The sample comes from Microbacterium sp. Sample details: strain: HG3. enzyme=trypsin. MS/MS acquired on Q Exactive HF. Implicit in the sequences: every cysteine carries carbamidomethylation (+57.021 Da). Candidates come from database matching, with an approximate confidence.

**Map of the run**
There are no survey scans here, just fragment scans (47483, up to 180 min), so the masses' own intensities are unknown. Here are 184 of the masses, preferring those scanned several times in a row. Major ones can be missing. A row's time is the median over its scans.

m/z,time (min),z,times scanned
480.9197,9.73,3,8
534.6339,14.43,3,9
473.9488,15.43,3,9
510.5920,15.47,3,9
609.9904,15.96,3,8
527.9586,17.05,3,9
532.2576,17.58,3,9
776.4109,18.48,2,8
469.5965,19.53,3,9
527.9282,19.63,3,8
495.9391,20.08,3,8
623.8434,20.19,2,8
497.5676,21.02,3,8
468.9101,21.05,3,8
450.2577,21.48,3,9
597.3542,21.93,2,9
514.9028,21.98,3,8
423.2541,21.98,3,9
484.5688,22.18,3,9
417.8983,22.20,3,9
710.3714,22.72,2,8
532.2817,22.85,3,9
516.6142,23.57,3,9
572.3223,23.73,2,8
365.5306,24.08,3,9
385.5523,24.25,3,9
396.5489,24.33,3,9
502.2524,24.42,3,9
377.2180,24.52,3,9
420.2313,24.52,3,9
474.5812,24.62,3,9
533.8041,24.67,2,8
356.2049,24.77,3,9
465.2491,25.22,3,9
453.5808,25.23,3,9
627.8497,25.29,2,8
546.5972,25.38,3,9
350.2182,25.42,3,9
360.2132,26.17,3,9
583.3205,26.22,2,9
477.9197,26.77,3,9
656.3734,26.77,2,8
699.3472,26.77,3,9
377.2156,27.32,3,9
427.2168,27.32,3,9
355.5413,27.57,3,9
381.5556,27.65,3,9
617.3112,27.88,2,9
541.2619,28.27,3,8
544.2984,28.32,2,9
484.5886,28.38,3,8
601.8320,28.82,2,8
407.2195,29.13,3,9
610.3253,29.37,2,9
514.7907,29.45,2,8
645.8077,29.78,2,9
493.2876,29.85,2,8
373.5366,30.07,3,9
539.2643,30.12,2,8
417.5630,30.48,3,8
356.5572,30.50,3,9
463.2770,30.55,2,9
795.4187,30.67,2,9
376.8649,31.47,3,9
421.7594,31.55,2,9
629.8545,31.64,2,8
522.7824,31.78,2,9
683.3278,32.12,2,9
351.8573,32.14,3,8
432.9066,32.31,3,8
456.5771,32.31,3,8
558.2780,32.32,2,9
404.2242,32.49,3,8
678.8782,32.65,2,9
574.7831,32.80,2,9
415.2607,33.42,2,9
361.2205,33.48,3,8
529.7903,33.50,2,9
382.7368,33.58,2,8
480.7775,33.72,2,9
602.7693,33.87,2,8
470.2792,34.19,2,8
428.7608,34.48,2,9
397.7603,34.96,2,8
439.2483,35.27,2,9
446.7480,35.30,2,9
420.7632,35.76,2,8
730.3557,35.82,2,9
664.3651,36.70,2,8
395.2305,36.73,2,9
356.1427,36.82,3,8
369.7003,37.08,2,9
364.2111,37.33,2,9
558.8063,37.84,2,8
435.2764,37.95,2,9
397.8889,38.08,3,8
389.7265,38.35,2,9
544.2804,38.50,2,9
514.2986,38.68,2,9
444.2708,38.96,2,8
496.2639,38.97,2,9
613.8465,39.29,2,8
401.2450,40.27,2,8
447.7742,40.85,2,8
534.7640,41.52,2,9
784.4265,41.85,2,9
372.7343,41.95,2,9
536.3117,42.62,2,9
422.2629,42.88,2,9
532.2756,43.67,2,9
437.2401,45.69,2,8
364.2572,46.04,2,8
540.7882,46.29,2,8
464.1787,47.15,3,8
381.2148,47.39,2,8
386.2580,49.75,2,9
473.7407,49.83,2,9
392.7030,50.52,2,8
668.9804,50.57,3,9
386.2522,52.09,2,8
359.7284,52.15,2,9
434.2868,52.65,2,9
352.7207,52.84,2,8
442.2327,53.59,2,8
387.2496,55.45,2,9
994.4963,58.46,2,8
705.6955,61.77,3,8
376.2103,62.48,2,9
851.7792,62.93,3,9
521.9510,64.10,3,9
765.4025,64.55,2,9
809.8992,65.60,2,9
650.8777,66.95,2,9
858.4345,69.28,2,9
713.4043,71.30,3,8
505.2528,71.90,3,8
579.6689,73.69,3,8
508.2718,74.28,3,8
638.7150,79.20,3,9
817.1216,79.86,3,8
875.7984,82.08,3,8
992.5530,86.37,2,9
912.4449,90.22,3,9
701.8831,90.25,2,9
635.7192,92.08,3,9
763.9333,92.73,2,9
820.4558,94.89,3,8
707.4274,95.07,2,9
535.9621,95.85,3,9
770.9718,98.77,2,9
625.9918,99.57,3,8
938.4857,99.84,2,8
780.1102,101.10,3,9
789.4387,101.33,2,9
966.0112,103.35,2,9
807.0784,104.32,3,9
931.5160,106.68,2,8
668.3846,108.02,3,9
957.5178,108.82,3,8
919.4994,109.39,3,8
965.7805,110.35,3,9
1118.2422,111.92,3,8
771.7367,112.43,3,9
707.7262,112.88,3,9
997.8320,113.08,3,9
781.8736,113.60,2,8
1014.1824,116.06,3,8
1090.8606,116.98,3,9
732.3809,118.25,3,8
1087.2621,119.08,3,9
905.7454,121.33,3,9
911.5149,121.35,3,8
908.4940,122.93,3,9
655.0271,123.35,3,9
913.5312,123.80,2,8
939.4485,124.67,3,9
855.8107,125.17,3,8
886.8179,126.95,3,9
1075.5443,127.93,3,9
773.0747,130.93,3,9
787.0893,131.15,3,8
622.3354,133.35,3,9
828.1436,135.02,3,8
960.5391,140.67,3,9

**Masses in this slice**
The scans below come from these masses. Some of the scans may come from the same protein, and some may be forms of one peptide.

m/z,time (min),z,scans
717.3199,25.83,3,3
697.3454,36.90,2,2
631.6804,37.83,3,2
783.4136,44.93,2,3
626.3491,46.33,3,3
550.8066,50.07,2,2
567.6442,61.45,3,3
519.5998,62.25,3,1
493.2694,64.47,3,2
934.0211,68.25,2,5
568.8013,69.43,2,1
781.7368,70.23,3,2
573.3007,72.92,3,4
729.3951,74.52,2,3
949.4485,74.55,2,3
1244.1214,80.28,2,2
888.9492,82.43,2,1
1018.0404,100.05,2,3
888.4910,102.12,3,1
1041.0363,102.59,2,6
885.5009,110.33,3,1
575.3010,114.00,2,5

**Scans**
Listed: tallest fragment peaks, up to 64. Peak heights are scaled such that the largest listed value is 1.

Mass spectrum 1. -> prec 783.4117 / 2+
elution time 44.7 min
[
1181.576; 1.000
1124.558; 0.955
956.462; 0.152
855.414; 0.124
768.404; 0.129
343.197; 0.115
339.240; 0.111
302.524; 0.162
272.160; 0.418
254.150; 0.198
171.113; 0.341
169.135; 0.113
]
Labelled peaks: 855.414 = y7, 956.462 = y8 +T, 1124.558 = y10 +PA, 1181.576 = y11 +G, 171.113 = b2 +VA, 272.160 = b3 +T, 254.150 = b3-H2O, 343.197 = internal ATLG
Shortlist:
  VATLGPATSTYETVR [90%]
From: Pyruvate kinase (pyk, A0AAD4A091, Microbacterium maritypicum)

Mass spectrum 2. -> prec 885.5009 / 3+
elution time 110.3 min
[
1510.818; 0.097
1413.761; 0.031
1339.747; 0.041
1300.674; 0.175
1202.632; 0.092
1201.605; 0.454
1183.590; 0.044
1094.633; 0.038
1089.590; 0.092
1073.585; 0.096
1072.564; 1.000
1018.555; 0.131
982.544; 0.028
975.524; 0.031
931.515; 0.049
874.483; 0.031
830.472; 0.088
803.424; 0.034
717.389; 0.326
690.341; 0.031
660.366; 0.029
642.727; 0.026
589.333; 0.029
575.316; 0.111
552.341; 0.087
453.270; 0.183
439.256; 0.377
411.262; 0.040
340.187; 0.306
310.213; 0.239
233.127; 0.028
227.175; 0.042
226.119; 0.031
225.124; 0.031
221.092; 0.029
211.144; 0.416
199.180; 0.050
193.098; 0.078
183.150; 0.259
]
Labelled peaks: 589.333 = y5, 660.366 = y6 +A, 717.389 = y7 +G, 830.472 = y8 +L, 931.515 = y9 +T, 1018.555 = y10 +S, 1089.590 = y11 +A, 227.175 = b2 +IL, 453.270 = b4 +PE, 1072.564 = y11-NH3, 199.180 = a2, 340.187 = internal LPE
Shortlist:
  ILPEELHLPAPEILASTLGAEVVSR [85%]
  ILPQELHLPAPEILASTLGAEVVSR selected as M+1 [5%]
Different peptides fit this precursor.
From: ROK family protein (PWF71_16805, A0AAJ5VAZ8, Microbacterium maritypicum)

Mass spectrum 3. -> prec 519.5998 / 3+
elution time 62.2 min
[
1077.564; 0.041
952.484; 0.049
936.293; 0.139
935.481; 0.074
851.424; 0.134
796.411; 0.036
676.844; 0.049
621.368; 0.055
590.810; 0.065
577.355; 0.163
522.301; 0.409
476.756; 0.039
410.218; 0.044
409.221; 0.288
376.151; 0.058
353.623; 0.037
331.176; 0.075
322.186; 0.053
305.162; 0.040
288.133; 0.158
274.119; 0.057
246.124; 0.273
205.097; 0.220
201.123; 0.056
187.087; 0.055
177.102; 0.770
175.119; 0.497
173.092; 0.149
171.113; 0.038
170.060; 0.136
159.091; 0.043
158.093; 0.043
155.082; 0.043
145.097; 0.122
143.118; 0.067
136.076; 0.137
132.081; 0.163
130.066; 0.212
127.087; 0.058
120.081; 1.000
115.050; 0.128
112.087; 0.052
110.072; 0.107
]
Labelled peaks: 175.119 = y1 +R, 577.355 = y4 +FVR, 952.484 = y7 +PYD, 476.756 = y7^2, 590.810 = y9^2 +VE, 676.844 = y11^2 +TA, 205.097 = b2 +GF, 158.093 = y1-NH3, 935.481 = y7-NH3, 187.087 = b2-H2O, 288.133 = b3-H2O, 177.102 = a2, 143.118 = internal AV-CO, 145.097 = internal TA-CO, 155.082 = internal TA-H2O, 171.113 = internal AV, 173.092 = internal TA, 376.151 = internal PYD, 112.087 = imm R-NH3, 120.081 = imm F, 136.076 = imm Y
Shortlist:
  GFTAVEPYDFVRR [90%]
From: Sugar phosphate isomerase/epimerase (PWF71_12085, A0AAJ5SKD1, Microbacterium maritypicum)

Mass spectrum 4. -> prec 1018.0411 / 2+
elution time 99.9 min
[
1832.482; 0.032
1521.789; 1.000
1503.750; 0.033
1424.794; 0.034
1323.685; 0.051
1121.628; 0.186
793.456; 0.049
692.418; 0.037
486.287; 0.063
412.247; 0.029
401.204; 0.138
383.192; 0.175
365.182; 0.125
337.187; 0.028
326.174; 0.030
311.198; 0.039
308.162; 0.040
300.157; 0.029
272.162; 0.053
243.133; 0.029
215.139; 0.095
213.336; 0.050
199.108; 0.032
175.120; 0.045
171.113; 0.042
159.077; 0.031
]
Labelled peaks: 175.120 = y1 +R, 692.418 = y6, 793.456 = y7 +T, 1121.628 = y11, 1323.685 = y13 +SD, 1521.789 = y15 +PT, 243.133 = b2 +EL, 401.204 = b4 +TG, 326.174 = b3-H2O, 383.192 = b4-H2O, 215.139 = a2, 159.077 = internal TG, 171.113 = internal GL, 199.108 = internal PT, 272.162 = internal LTG
Shortlist:
  ELTGLPTSDGGTLTSGLLFR [90%]

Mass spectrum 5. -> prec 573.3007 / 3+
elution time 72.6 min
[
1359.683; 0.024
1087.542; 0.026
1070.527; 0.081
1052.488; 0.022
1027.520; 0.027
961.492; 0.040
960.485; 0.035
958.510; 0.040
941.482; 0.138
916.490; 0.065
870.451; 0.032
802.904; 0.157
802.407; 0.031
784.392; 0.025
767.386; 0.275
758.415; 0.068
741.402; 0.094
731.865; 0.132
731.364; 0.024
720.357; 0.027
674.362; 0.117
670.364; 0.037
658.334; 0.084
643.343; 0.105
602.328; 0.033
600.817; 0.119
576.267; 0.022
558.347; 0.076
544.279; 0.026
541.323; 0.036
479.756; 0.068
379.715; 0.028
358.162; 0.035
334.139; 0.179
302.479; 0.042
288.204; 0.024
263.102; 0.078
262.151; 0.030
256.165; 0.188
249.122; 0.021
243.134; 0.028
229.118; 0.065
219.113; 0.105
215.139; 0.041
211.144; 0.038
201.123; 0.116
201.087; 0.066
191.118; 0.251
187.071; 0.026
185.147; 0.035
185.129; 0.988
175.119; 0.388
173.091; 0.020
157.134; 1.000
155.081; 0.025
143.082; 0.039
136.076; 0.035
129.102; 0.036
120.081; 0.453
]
Labelled peaks: 175.119 = y1 +R, 731.865 = y11^2, 767.386 = y12^2 +A, 802.904 = y13^2 +A, 185.129 = b2 +LA, 256.165 = b3 +A, 1087.542 = b9, 544.279 = b9^2, 658.334 = b11^2 +DL, 1070.527 = b9-NH3, 157.134 = a2, 143.082 = internal AA, 173.091 = internal AE-CO, 201.087 = internal AE, 201.123 = internal DL-CO, 229.118 = internal DL
Shortlist:
  LAAEKQWLM[Oxidation]DLLDR [50%]
  RLAAFDLEAEAENLR [15%]
  another sequence or form [35%]
Different peptides fit this precursor.

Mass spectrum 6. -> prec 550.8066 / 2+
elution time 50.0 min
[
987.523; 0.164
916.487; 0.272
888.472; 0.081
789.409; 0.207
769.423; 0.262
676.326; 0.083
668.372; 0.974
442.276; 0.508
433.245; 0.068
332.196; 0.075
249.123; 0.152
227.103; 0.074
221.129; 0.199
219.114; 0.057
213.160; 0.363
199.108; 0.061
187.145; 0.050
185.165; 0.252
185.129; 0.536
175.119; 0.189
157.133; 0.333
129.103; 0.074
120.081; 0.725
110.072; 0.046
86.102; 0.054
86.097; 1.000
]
Labelled peaks: 175.119 = y1 +R, 442.276 = y4 +PGI, 668.372 = y6 +PE, 769.423 = y7 +T, 916.487 = y8 +F, 987.523 = y9 +A, 185.129 = b2 +IA, 332.196 = b3 +F, 433.245 = b4 +T, 157.133 = a2, 199.108 = internal TP, 219.114 = internal AF, 221.129 = internal FT-CO, 227.103 = internal PE, 249.123 = internal FT, 86.097 = imm L/I, 120.081 = imm F
Shortlist:
  IAFTPEPGIR [65%]
  LAFTPEPGIR [30%]
The sequence fits with Ile and with Leu.
From: Pyruvate kinase (pyk, A0AAD4A091, Microbacterium maritypicum)

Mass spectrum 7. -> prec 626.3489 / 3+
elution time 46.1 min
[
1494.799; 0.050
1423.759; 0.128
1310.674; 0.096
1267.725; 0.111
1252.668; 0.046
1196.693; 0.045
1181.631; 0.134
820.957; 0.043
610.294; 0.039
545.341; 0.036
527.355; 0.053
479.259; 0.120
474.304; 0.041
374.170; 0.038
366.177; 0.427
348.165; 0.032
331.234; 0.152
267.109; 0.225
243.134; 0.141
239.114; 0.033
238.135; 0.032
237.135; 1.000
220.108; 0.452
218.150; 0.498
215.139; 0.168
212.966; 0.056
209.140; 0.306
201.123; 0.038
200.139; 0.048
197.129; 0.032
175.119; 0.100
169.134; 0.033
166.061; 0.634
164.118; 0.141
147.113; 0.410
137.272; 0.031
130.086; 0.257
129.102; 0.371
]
Labelled peaks: 147.113 = y1 +K, 218.150 = y2 +A, 331.234 = y3 +I, 527.355 = y5 +PV, 1196.693 = y11, 1267.725 = y12 +A, 820.957 = y15^2 +EIM, 237.135 = b2 +VH, 366.177 = b3 +E, 479.259 = b4 +I, 610.294 = b5 +M, 129.102 = y1-H2O, 130.086 = y1-NH3, 200.139 = y2-H2O, 201.123 = y2-NH3, 348.165 = b3-H2O, 209.140 = a2, 169.134 = internal VP-CO, 197.129 = internal VP, 215.139 = internal EI-CO, 239.114 = internal HE-CO, 243.134 = internal EI, 267.109 = internal HE
Shortlist:
  VHEIMAEEGVRVPVIAK [99%]
From: Pyruvate kinase (pyk, A0AAD4A091, Microbacterium maritypicum)

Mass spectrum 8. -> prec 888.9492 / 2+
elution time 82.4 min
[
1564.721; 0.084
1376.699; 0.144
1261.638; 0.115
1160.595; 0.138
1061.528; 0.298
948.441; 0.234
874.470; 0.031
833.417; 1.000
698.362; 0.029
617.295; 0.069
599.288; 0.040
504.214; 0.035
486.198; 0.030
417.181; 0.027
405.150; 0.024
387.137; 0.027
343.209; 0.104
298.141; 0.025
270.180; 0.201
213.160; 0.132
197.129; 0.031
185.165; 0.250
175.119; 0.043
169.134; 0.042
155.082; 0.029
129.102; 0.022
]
Labelled peaks: 175.119 = y1 +R, 343.209 = y3 +PA, 833.417 = y7, 948.441 = y8 +D, 1061.528 = y9 +I, 1160.595 = y10 +V, 1261.638 = y11 +T, 1564.721 = y14 +GMD, 213.160 = b2 +VL, 270.180 = b3 +G, 617.295 = b6 +MDT, 599.288 = b6-H2O, 698.362 = b7-H2O, 185.165 = a2, 298.141 = internal EPA, 417.181 = internal LGMD
Shortlist:
  VLGMDTVIDPYTEPAR [99%]
From: Sugar phosphate isomerase/epimerase (PWF71_12085, A0AAJ5SKD1, Microbacterium maritypicum)

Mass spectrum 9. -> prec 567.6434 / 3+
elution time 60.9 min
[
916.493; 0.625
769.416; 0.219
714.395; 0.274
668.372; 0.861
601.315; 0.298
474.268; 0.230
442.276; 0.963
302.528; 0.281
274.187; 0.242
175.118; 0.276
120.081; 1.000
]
Labelled peaks: 175.118 = y1 +R, 442.276 = y4 +PGI, 668.372 = y6 +PE, 769.416 = y7 +T, 916.493 = y8 +F, 601.315 = b5, 714.395 = b6 +I, 120.081 = imm F
Shortlist:
  SRIPM[Oxidation]IAFTPEPGIR [99%]
From: Pyruvate kinase (pyk, A0AAD4A091, Microbacterium maritypicum)

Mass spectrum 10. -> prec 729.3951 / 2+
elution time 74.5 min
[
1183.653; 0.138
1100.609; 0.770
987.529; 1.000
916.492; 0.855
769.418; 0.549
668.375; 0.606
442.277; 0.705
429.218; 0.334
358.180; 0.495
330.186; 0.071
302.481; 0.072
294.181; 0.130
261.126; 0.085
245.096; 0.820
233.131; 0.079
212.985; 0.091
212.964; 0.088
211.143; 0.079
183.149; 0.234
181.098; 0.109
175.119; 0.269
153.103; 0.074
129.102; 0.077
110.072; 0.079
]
Compared with scan 9, the neutral mass is about 243.13 Da lighter. Shared peaks include that scan's y1, y4, y6, y7 and y8. Moved by the same mass: that scan's b5 to 358.180 (b3 here).
Labelled peaks: 175.119 = y1 +R, 442.277 = y4 +PGI, 668.375 = y6 +PE, 769.418 = y7 +T, 916.492 = y8 +F, 987.529 = y9 +A, 1100.609 = y10 +I, 211.143 = b2 +IP, 358.180 = b3 +M[Oxidation], 1183.653 = y11-CH4SO, 294.181 = b3-CH4SO, 183.149 = a2, 330.186 = a3, 233.131 = internal M[Oxidation]I-CO, 245.096 = internal PM[Oxidation], 261.126 = internal M[Oxidation]I, 429.218 = internal PM[Oxidation]IA
Shortlist:
  IPM[Oxidation]IAFTPEPGIR [75%]
  IPM[Oxidation]LAFTPEPGIR [25%]
The sequence fits with Ile and with Leu.
From: Pyruvate kinase (pyk, A0AAD4A091, Microbacterium maritypicum)

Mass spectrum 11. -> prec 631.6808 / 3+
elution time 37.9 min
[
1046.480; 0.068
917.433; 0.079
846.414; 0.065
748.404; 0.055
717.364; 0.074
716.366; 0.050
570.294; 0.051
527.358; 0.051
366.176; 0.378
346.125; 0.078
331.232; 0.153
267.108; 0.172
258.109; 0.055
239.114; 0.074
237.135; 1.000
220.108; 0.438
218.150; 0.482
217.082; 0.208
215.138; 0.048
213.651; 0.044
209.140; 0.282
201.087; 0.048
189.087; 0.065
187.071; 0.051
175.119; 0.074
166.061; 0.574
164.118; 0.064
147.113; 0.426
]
Compared with scan 7, this peptide measures about 16.00 Da heavier. The peaks in common include that scan's b2, b3, y1, y2, y3 and y5.
Labelled peaks: 147.113 = y1 +K, 218.150 = y2 +A, 331.232 = y3 +I, 527.358 = y5 +PV, 237.135 = b2 +VH, 366.176 = b3 +E, 209.140 = a2, 187.071 = internal EG, 201.087 = internal AE, 239.114 = internal HE-CO, 267.108 = internal HE
Shortlist:
  VHEIM[Oxidation]AEEGVRVPVIAK [90%]
From: Pyruvate kinase (pyk, A0AAD4A091, Microbacterium maritypicum)

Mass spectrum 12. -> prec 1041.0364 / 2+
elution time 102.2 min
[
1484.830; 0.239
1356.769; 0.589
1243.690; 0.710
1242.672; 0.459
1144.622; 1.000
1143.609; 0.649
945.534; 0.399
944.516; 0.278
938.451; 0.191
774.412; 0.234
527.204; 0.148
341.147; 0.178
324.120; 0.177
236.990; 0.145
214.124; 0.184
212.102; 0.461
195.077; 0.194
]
Labelled peaks: 774.412 = y7, 944.516 = y9 +GI, 1143.609 = y11 +AQ, 1242.672 = y12 +V, 212.102 = b2 +NP, 341.147 = b3 +E, 527.204 = b5 +AD, 938.451 = b9, 195.077 = b2-NH3, 324.120 = b3-NH3
Shortlist:
  NPEADAQLVAQGIAEQLSAR [85%]
  another sequence or form [15%]
From: 30S ribosomal protein S3 (rpsC, A0ACD4B4N2, Microbacterium maritypicum)

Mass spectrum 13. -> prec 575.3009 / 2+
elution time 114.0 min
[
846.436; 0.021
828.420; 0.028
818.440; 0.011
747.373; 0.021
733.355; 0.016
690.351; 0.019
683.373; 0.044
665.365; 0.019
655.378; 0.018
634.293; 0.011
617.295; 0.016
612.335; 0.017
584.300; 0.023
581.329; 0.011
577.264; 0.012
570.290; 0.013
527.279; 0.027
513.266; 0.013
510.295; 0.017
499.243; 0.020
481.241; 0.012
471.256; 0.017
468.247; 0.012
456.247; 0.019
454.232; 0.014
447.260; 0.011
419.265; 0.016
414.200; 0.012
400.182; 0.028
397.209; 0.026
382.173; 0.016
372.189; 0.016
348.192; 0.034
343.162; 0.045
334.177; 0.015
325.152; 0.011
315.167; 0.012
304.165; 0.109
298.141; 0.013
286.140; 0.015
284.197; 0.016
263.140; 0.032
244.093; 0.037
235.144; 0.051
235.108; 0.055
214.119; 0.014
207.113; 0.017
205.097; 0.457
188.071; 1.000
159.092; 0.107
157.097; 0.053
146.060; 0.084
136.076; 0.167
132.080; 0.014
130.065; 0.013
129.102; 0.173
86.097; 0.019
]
Labelled peaks: 205.097 = y1 +W, 304.165 = y2 +V, 157.097 = b2 +GV, 214.119 = b3 +G, 400.182 = b5 +GE, 612.335 = b7 +VL, 683.373 = b8 +A, 846.436 = b9 +Y, 382.173 = b5-H2O, 481.241 = b6-H2O, 665.365 = b8-H2O, 828.420 = b9-H2O, 129.102 = a2, 372.189 = a5, 655.378 = a8, 818.440 = a9, 207.113 = internal AY-CO, 235.108 = internal AY, 235.144 = internal YV-CO, 244.093 = internal GGE, 263.140 = internal YV, 284.197 = internal VLA, 286.140 = internal GEV, 334.177 = internal AYV, 343.162 = internal VGGE, 348.192 = internal LAY, 447.260 = internal VLAY, 86.097 = imm L/I, 136.076 = imm Y, 159.092 = imm W
Shortlist:
  GVGGEVLAYVW [95%]
From: Small ribosomal subunit protein uS8 (rpsH, A0A4Y4B6G3, Microbacterium maritypicum)

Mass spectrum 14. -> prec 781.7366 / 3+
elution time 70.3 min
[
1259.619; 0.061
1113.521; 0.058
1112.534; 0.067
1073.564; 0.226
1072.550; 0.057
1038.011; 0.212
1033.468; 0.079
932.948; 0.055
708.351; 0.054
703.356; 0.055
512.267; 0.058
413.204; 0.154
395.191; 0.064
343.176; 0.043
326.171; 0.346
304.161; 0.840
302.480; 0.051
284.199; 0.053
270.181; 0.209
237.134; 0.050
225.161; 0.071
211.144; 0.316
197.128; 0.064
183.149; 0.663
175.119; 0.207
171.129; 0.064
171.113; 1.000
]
Labelled peaks: 175.119 = y1 +R, 304.161 = y2 +E, 703.356 = y5 +QRD, 708.351 = y12^2, 171.113 = b2 +AV, 270.181 = b3 +V, 343.176 = y5-H2O^2, 183.149 = internal PL-CO, 197.128 = internal VP, 211.144 = internal PL, 326.171 = internal PLD, 413.204 = internal PLDS
Shortlist:
  AVVPLDSVFPQGVTTEQRDER [90%]

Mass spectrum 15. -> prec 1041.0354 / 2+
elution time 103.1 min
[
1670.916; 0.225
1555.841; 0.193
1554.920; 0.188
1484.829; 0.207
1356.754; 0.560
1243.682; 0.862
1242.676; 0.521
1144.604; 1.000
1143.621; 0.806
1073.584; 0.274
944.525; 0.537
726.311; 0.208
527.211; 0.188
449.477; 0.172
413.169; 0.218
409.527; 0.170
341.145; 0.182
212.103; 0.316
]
Same precursor as scan 12. Recurring here: scan 12's b2, b3, b5, y9, y11 and y12.
Labelled peaks: 944.525 = y9, 1143.621 = y11 +AQ, 1242.676 = y12 +V, 212.103 = b2 +NP, 341.145 = b3 +E, 527.211 = b5 +AD, 726.311 = b7 +AQ, 413.169 = internal PEAD
Shortlist:
  NPEADAQLVAQGIAEQLSAR [65%]
  NPEADAQLVAQGVAEQLTAR [25%]
Different peptides fit this precursor.
From: 30S ribosomal protein S3 (rpsC, A0ACD4B4N2, Microbacterium maritypicum), if the peptide is right

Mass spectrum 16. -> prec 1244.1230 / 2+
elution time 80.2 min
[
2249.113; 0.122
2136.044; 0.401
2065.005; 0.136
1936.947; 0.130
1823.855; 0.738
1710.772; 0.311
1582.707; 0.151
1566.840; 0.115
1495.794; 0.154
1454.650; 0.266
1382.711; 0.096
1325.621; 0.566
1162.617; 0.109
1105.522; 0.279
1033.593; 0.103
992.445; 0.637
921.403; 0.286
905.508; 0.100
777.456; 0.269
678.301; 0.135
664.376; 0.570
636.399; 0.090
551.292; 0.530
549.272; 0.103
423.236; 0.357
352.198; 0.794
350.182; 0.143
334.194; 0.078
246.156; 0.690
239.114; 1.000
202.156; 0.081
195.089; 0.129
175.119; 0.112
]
Labelled peaks: 175.119 = y1 +R, 246.156 = y2 +A, 549.272 = y5 +TSD, 678.301 = y6 +E, 921.403 = y8 +GW, 992.445 = y9 +A, 1105.522 = y10 +I, 1325.621 = y12 +GY, 1454.650 = y13 +E, 1582.707 = y14 +Q, 1710.772 = y15 +Q, 1823.855 = y16 +L, 1936.947 = y17 +I, 2065.005 = y18 +Q, 2136.044 = y19 +A, 2249.113 = y20 +I, 239.114 = b2 +TH, 352.198 = b3 +I, 423.236 = b4 +A, 551.292 = b5 +Q, 664.376 = b6 +I, 777.456 = b7 +L, 905.508 = b8 +Q, 1033.593 = b9 +Q, 1162.617 = b10 +E, 1382.711 = b12 +GY, 1495.794 = b13 +I, 1566.840 = b14 +A
Shortlist:
  THIAQILQQEGYIAGWETSDAR [99%]
From: Small ribosomal subunit protein uS8 (rpsH, A0A4Y4B6G3, Microbacterium maritypicum)

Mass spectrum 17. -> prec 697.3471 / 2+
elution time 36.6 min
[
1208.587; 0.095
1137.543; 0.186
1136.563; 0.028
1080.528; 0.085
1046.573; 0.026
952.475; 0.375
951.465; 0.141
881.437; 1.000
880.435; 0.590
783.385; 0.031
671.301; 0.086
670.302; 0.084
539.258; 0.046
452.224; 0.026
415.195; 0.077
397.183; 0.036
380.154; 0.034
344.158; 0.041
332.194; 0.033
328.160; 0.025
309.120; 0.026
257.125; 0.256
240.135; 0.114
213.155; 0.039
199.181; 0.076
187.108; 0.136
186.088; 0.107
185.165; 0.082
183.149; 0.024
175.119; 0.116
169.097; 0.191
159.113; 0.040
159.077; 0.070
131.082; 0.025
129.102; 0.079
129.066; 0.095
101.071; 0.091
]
Labelled peaks: 175.119 = y1 +R, 452.224 = y3 +YN, 539.258 = y4 +S, 670.302 = y5 +M, 783.385 = y6 +I, 880.435 = y7 +P, 951.465 = y8 +A, 1136.563 = y10 +GQ, 187.108 = b2 +VS, 169.097 = b2-H2O, 240.135 = b3-H2O, 159.113 = a2, 257.125 = internal AGQ, 328.160 = internal AGQA, 344.158 = internal SAGQ, 101.071 = imm Q
Shortlist:
  VSAGQAPIMSYNR [99%]

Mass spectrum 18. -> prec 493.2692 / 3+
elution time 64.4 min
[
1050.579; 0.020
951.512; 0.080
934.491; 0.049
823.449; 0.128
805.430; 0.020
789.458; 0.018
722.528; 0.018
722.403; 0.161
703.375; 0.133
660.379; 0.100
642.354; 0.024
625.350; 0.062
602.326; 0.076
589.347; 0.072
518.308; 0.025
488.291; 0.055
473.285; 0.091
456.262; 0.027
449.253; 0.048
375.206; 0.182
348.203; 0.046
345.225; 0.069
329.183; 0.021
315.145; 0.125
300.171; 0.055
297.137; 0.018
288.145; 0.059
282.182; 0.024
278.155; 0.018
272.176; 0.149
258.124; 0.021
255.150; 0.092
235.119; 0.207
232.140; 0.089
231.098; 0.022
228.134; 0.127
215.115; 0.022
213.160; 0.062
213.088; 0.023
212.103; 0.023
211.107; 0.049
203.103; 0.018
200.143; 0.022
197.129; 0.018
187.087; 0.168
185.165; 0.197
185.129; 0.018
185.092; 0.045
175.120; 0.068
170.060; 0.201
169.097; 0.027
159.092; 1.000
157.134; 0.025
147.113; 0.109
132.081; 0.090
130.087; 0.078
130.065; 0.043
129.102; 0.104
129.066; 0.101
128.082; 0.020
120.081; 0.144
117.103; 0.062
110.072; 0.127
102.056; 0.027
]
Labelled peaks: 147.113 = y1 +K, 278.155 = y2 +M, 375.206 = y3 +P, 488.291 = y4 +L, 625.350 = y5 +H, 722.403 = y6 +P, 823.449 = y7 +T, 951.512 = y8 +Q, 1050.579 = y9 +V, 129.066 = b2 +GA, 315.145 = b3 +W, 129.102 = y1-H2O, 130.087 = y1-NH3, 934.491 = y8-NH3, 297.137 = b3-H2O, 185.165 = internal LV-CO, 213.160 = internal LV, 228.134 = internal VQ, 258.124 = internal AW, 272.176 = internal WL-CO, 300.171 = internal WL, 329.183 = internal VQT, 348.203 = internal PHL, 449.253 = internal TPHL, 110.072 = imm H, 159.092 = imm W
Shortlist:
  GAWLVQTPHLPMK [75%]
  GAWIVQTPHLPMK [25%]
The sequence fits with Ile and with Leu.
Further peaks fit a co-eluting peptide: HPALVAALTEQLGR (3+, m/z 492.62): 175.120 = y1, 232.140 = y2, 235.119 = b2, 345.225 = y3, 473.285 = y4, 518.308 = b5, 589.347 = b6, 602.326 = y5, 660.379 = b7, 703.375 = y6

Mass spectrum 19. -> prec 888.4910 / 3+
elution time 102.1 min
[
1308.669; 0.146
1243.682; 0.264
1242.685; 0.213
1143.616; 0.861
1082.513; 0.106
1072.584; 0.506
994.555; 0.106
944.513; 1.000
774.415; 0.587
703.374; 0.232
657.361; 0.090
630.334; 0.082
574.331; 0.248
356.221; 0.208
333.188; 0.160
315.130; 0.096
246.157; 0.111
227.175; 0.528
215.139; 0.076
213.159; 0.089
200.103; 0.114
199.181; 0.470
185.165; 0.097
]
Compared with scan 12, the neutral mass is about 582.39 Da heavier. Recurring here: scan 12's y7, y9, y11 and y12.
Labelled peaks: 246.157 = y2 +AR, 333.188 = y3 +S, 574.331 = y5 +QL, 703.374 = y6 +E, 774.415 = y7 +A, 944.513 = y9 +GI, 1072.584 = y10 +Q, 1143.616 = y11 +A, 1242.685 = y12 +V, 227.175 = b2 +IL, 356.221 = b3 +E, 994.555 = b9, 1308.669 = b12 +DAQ, 199.181 = a2, 185.165 = internal LV-CO, 200.103 = internal AQ, 213.159 = internal LV, 315.130 = internal DAQ, 1243.682 = y12 13C
Shortlist:
  ILEVKNPEADAQLVAQGIAEQLSAR [90%]
From: 30S ribosomal protein S3 (rpsC, A0ACD4B4N2, Microbacterium maritypicum)

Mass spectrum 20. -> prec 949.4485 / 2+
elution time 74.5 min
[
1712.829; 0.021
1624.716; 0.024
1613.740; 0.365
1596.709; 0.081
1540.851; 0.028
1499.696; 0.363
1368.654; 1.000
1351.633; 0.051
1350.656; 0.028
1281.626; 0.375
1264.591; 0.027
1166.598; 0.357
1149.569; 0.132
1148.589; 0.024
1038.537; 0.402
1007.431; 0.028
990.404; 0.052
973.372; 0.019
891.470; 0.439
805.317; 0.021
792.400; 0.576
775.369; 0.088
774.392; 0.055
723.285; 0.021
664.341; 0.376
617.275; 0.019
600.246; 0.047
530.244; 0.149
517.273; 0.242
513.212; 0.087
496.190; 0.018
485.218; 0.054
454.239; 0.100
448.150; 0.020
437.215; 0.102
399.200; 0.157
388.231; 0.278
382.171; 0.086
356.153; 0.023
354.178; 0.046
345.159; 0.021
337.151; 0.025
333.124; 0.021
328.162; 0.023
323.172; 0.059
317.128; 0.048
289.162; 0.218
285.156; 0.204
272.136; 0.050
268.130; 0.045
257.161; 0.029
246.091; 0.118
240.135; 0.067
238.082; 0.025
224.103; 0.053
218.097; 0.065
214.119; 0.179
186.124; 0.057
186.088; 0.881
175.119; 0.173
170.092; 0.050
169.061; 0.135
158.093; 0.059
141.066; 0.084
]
Labelled peaks: 175.119 = y1 +R, 289.162 = y2 +N, 388.231 = y3 +V, 517.273 = y4 +E, 664.341 = y5 +F, 792.400 = y6 +Q, 891.470 = y7 +V, 1038.537 = y8 +F, 1166.598 = y9 +Q, 1281.626 = y10 +D, 1368.654 = y11 +S, 1499.696 = y12 +M, 1613.740 = y13 +N, 186.088 = b2 +AN, 285.156 = b3 +V, 399.200 = b4 +N, 530.244 = b5 +M, 617.275 = b6 +S, 1007.431 = b9 +DQF, 272.136 = y2-NH3, 774.392 = y6-H2O, 775.369 = y6-NH3, 1148.589 = y9-H2O, 1149.569 = y9-NH3, 1264.591 = y10-NH3, 1350.656 = y11-H2O, 1351.633 = y11-NH3, 1596.709 = y13-NH3, 169.061 = b2-NH3, 268.130 = b3-NH3, 382.171 = b4-NH3, 513.212 = b5-NH3, 600.246 = b6-NH3, 990.404 = b9-NH3, 158.093 = a2, 257.161 = a3, 186.124 = internal NV-CO, 214.119 = internal NV, 218.097 = internal NM-CO, 246.091 = internal NM, 328.162 = internal NVN, 333.124 = internal NMS, 345.159 = internal VNM, 448.150 = internal NMSD
Shortlist:
  ANVNMSDQFVQFEVNR [99%]

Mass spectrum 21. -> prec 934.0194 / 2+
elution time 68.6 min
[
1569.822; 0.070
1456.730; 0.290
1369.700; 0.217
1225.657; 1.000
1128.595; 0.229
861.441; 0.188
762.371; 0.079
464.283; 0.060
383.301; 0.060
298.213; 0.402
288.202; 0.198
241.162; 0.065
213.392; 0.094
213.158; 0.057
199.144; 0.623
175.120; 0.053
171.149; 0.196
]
Labelled peaks: 175.120 = y1 +R, 288.202 = y2 +L, 762.371 = y7, 861.441 = y8 +V, 1128.595 = y11 +PGI, 1225.657 = y12 +P, 1369.700 = y14 +GS, 1456.730 = y15 +S, 1569.822 = y16 +I, 199.144 = b2 +VV, 298.213 = b3 +V, 171.149 = a2, 213.158 = internal VI, 464.283 = internal PPGIV
Shortlist:
  VVVISGSPPGIVGSTNDLR [50%]
  VVVISGSPPGIVGSTNDIR [50%]
The sequence fits with Ile and with Leu.
From: Pyruvate kinase (pyk, A0AAD4A091, Microbacterium maritypicum)

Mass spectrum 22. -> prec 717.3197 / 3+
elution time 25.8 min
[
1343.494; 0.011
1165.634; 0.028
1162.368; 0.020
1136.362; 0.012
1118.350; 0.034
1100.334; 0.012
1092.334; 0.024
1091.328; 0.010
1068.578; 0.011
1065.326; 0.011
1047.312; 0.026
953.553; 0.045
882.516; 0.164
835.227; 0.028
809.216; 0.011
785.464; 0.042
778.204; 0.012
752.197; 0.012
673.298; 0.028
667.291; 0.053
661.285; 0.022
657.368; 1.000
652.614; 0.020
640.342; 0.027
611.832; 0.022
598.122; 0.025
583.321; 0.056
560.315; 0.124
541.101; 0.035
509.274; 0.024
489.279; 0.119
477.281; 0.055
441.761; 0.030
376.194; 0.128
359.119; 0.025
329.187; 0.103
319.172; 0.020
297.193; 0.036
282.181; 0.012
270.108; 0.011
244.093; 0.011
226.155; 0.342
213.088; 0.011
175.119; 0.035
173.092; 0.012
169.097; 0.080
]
Labelled peaks: -
Shortlist: no reliable match

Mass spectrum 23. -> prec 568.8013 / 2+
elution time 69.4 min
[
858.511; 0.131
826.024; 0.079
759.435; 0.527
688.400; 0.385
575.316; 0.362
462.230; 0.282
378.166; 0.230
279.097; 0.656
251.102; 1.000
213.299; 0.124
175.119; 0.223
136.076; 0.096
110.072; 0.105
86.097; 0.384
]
Labelled peaks: 175.119 = y1 +R, 462.230 = y4 +ASE, 575.316 = y5 +L, 688.400 = y6 +L, 759.435 = y7 +A, 858.511 = y8 +V, 279.097 = b2 +DY, 378.166 = b3 +V, 251.102 = a2, 86.097 = imm L/I, 136.076 = imm Y
Shortlist:
  DYVALLASER [99%]
From: ROK family protein (PWF71_16805, A0AAJ5VAZ8, Microbacterium maritypicum)

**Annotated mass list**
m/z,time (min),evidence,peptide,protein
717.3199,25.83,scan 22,not assigned,-
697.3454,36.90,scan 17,VSAGQAPIMSYNR,-
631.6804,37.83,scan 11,VHEIM[Oxidation]AEEGVRVPVIAK,pyk
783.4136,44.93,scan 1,VATLGPATSTYETVR,pyk
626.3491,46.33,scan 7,VHEIMAEEGVRVPVIAK,pyk
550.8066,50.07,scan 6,IAFTPEPGIR (I or L uncertain),pyk
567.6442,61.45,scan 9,SRIPM[Oxidation]IAFTPEPGIR,pyk
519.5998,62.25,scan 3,GFTAVEPYDFVRR,Sugar phosphate isomerase/epimerase (A0AAJ5SKD1)
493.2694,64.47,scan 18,GAWLVQTPHLPMK (I or L uncertain),-
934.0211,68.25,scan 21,VVVISGSPPGIVGSTNDLR (I or L uncertain),pyk
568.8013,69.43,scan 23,DYVALLASER,ROK family protein (A0AAJ5VAZ8)
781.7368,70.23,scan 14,AVVPLDSVFPQGVTTEQRDER,-
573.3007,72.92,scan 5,LAAEKQWLM[Oxidation]DLLDR (uncertain),-
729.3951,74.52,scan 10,IPM[Oxidation]IAFTPEPGIR (I or L uncertain),pyk
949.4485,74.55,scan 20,ANVNMSDQFVQFEVNR,-
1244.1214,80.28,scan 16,THIAQILQQEGYIAGWETSDAR,rpsH
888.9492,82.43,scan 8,VLGMDTVIDPYTEPAR,Sugar phosphate isomerase/epimerase (A0AAJ5SKD1)
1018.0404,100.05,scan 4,ELTGLPTSDGGTLTSGLLFR,-
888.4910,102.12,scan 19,ILEVKNPEADAQLVAQGIAEQLSAR,rpsC
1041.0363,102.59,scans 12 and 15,NPEADAQLVAQGIAEQLSAR,rpsC
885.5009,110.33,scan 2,ILPEELHLPAPEILASTLGAEVVSR,ROK family protein (A0AAJ5VAZ8)
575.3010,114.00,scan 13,GVGGEVLAYVW,rpsH

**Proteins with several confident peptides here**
- Scans 1, 6, 7, 9, 10, 11 and 21: 6 peptides of Pyruvate kinase (pyk, A0AAD4A091, Microbacterium maritypicum). These scans cover residues 7-21, 201-217, 388-402 and 445-463 of its 482 residues.
- Scans 2 and 23: 2 peptides of ROK family protein (PWF71_16805, A0AAJ5VAZ8, Microbacterium maritypicum). These scans cover residues 214-223 and 355-379 of its 406 residues.
- Scans 3 and 8: 2 peptides of Sugar phosphate isomerase/epimerase (PWF71_12085, A0AAJ5SKD1, Microbacterium maritypicum). These scans cover residues 31-43 and 94-109 of its 268 residues.
- Scans 12 and 19: 2 peptides of 30S ribosomal protein S3 (rpsC, A0ACD4B4N2, Microbacterium maritypicum). These scans cover residues 107-131 of its 251 residues. Scan 15 may belong here too.
- Scans 13 and 16: 2 peptides of Small ribosomal subunit protein uS8 (rpsH, A0A4Y4B6G3, Microbacterium maritypicum). These scans cover residues 34-55 and 122-132 of its 132 residues.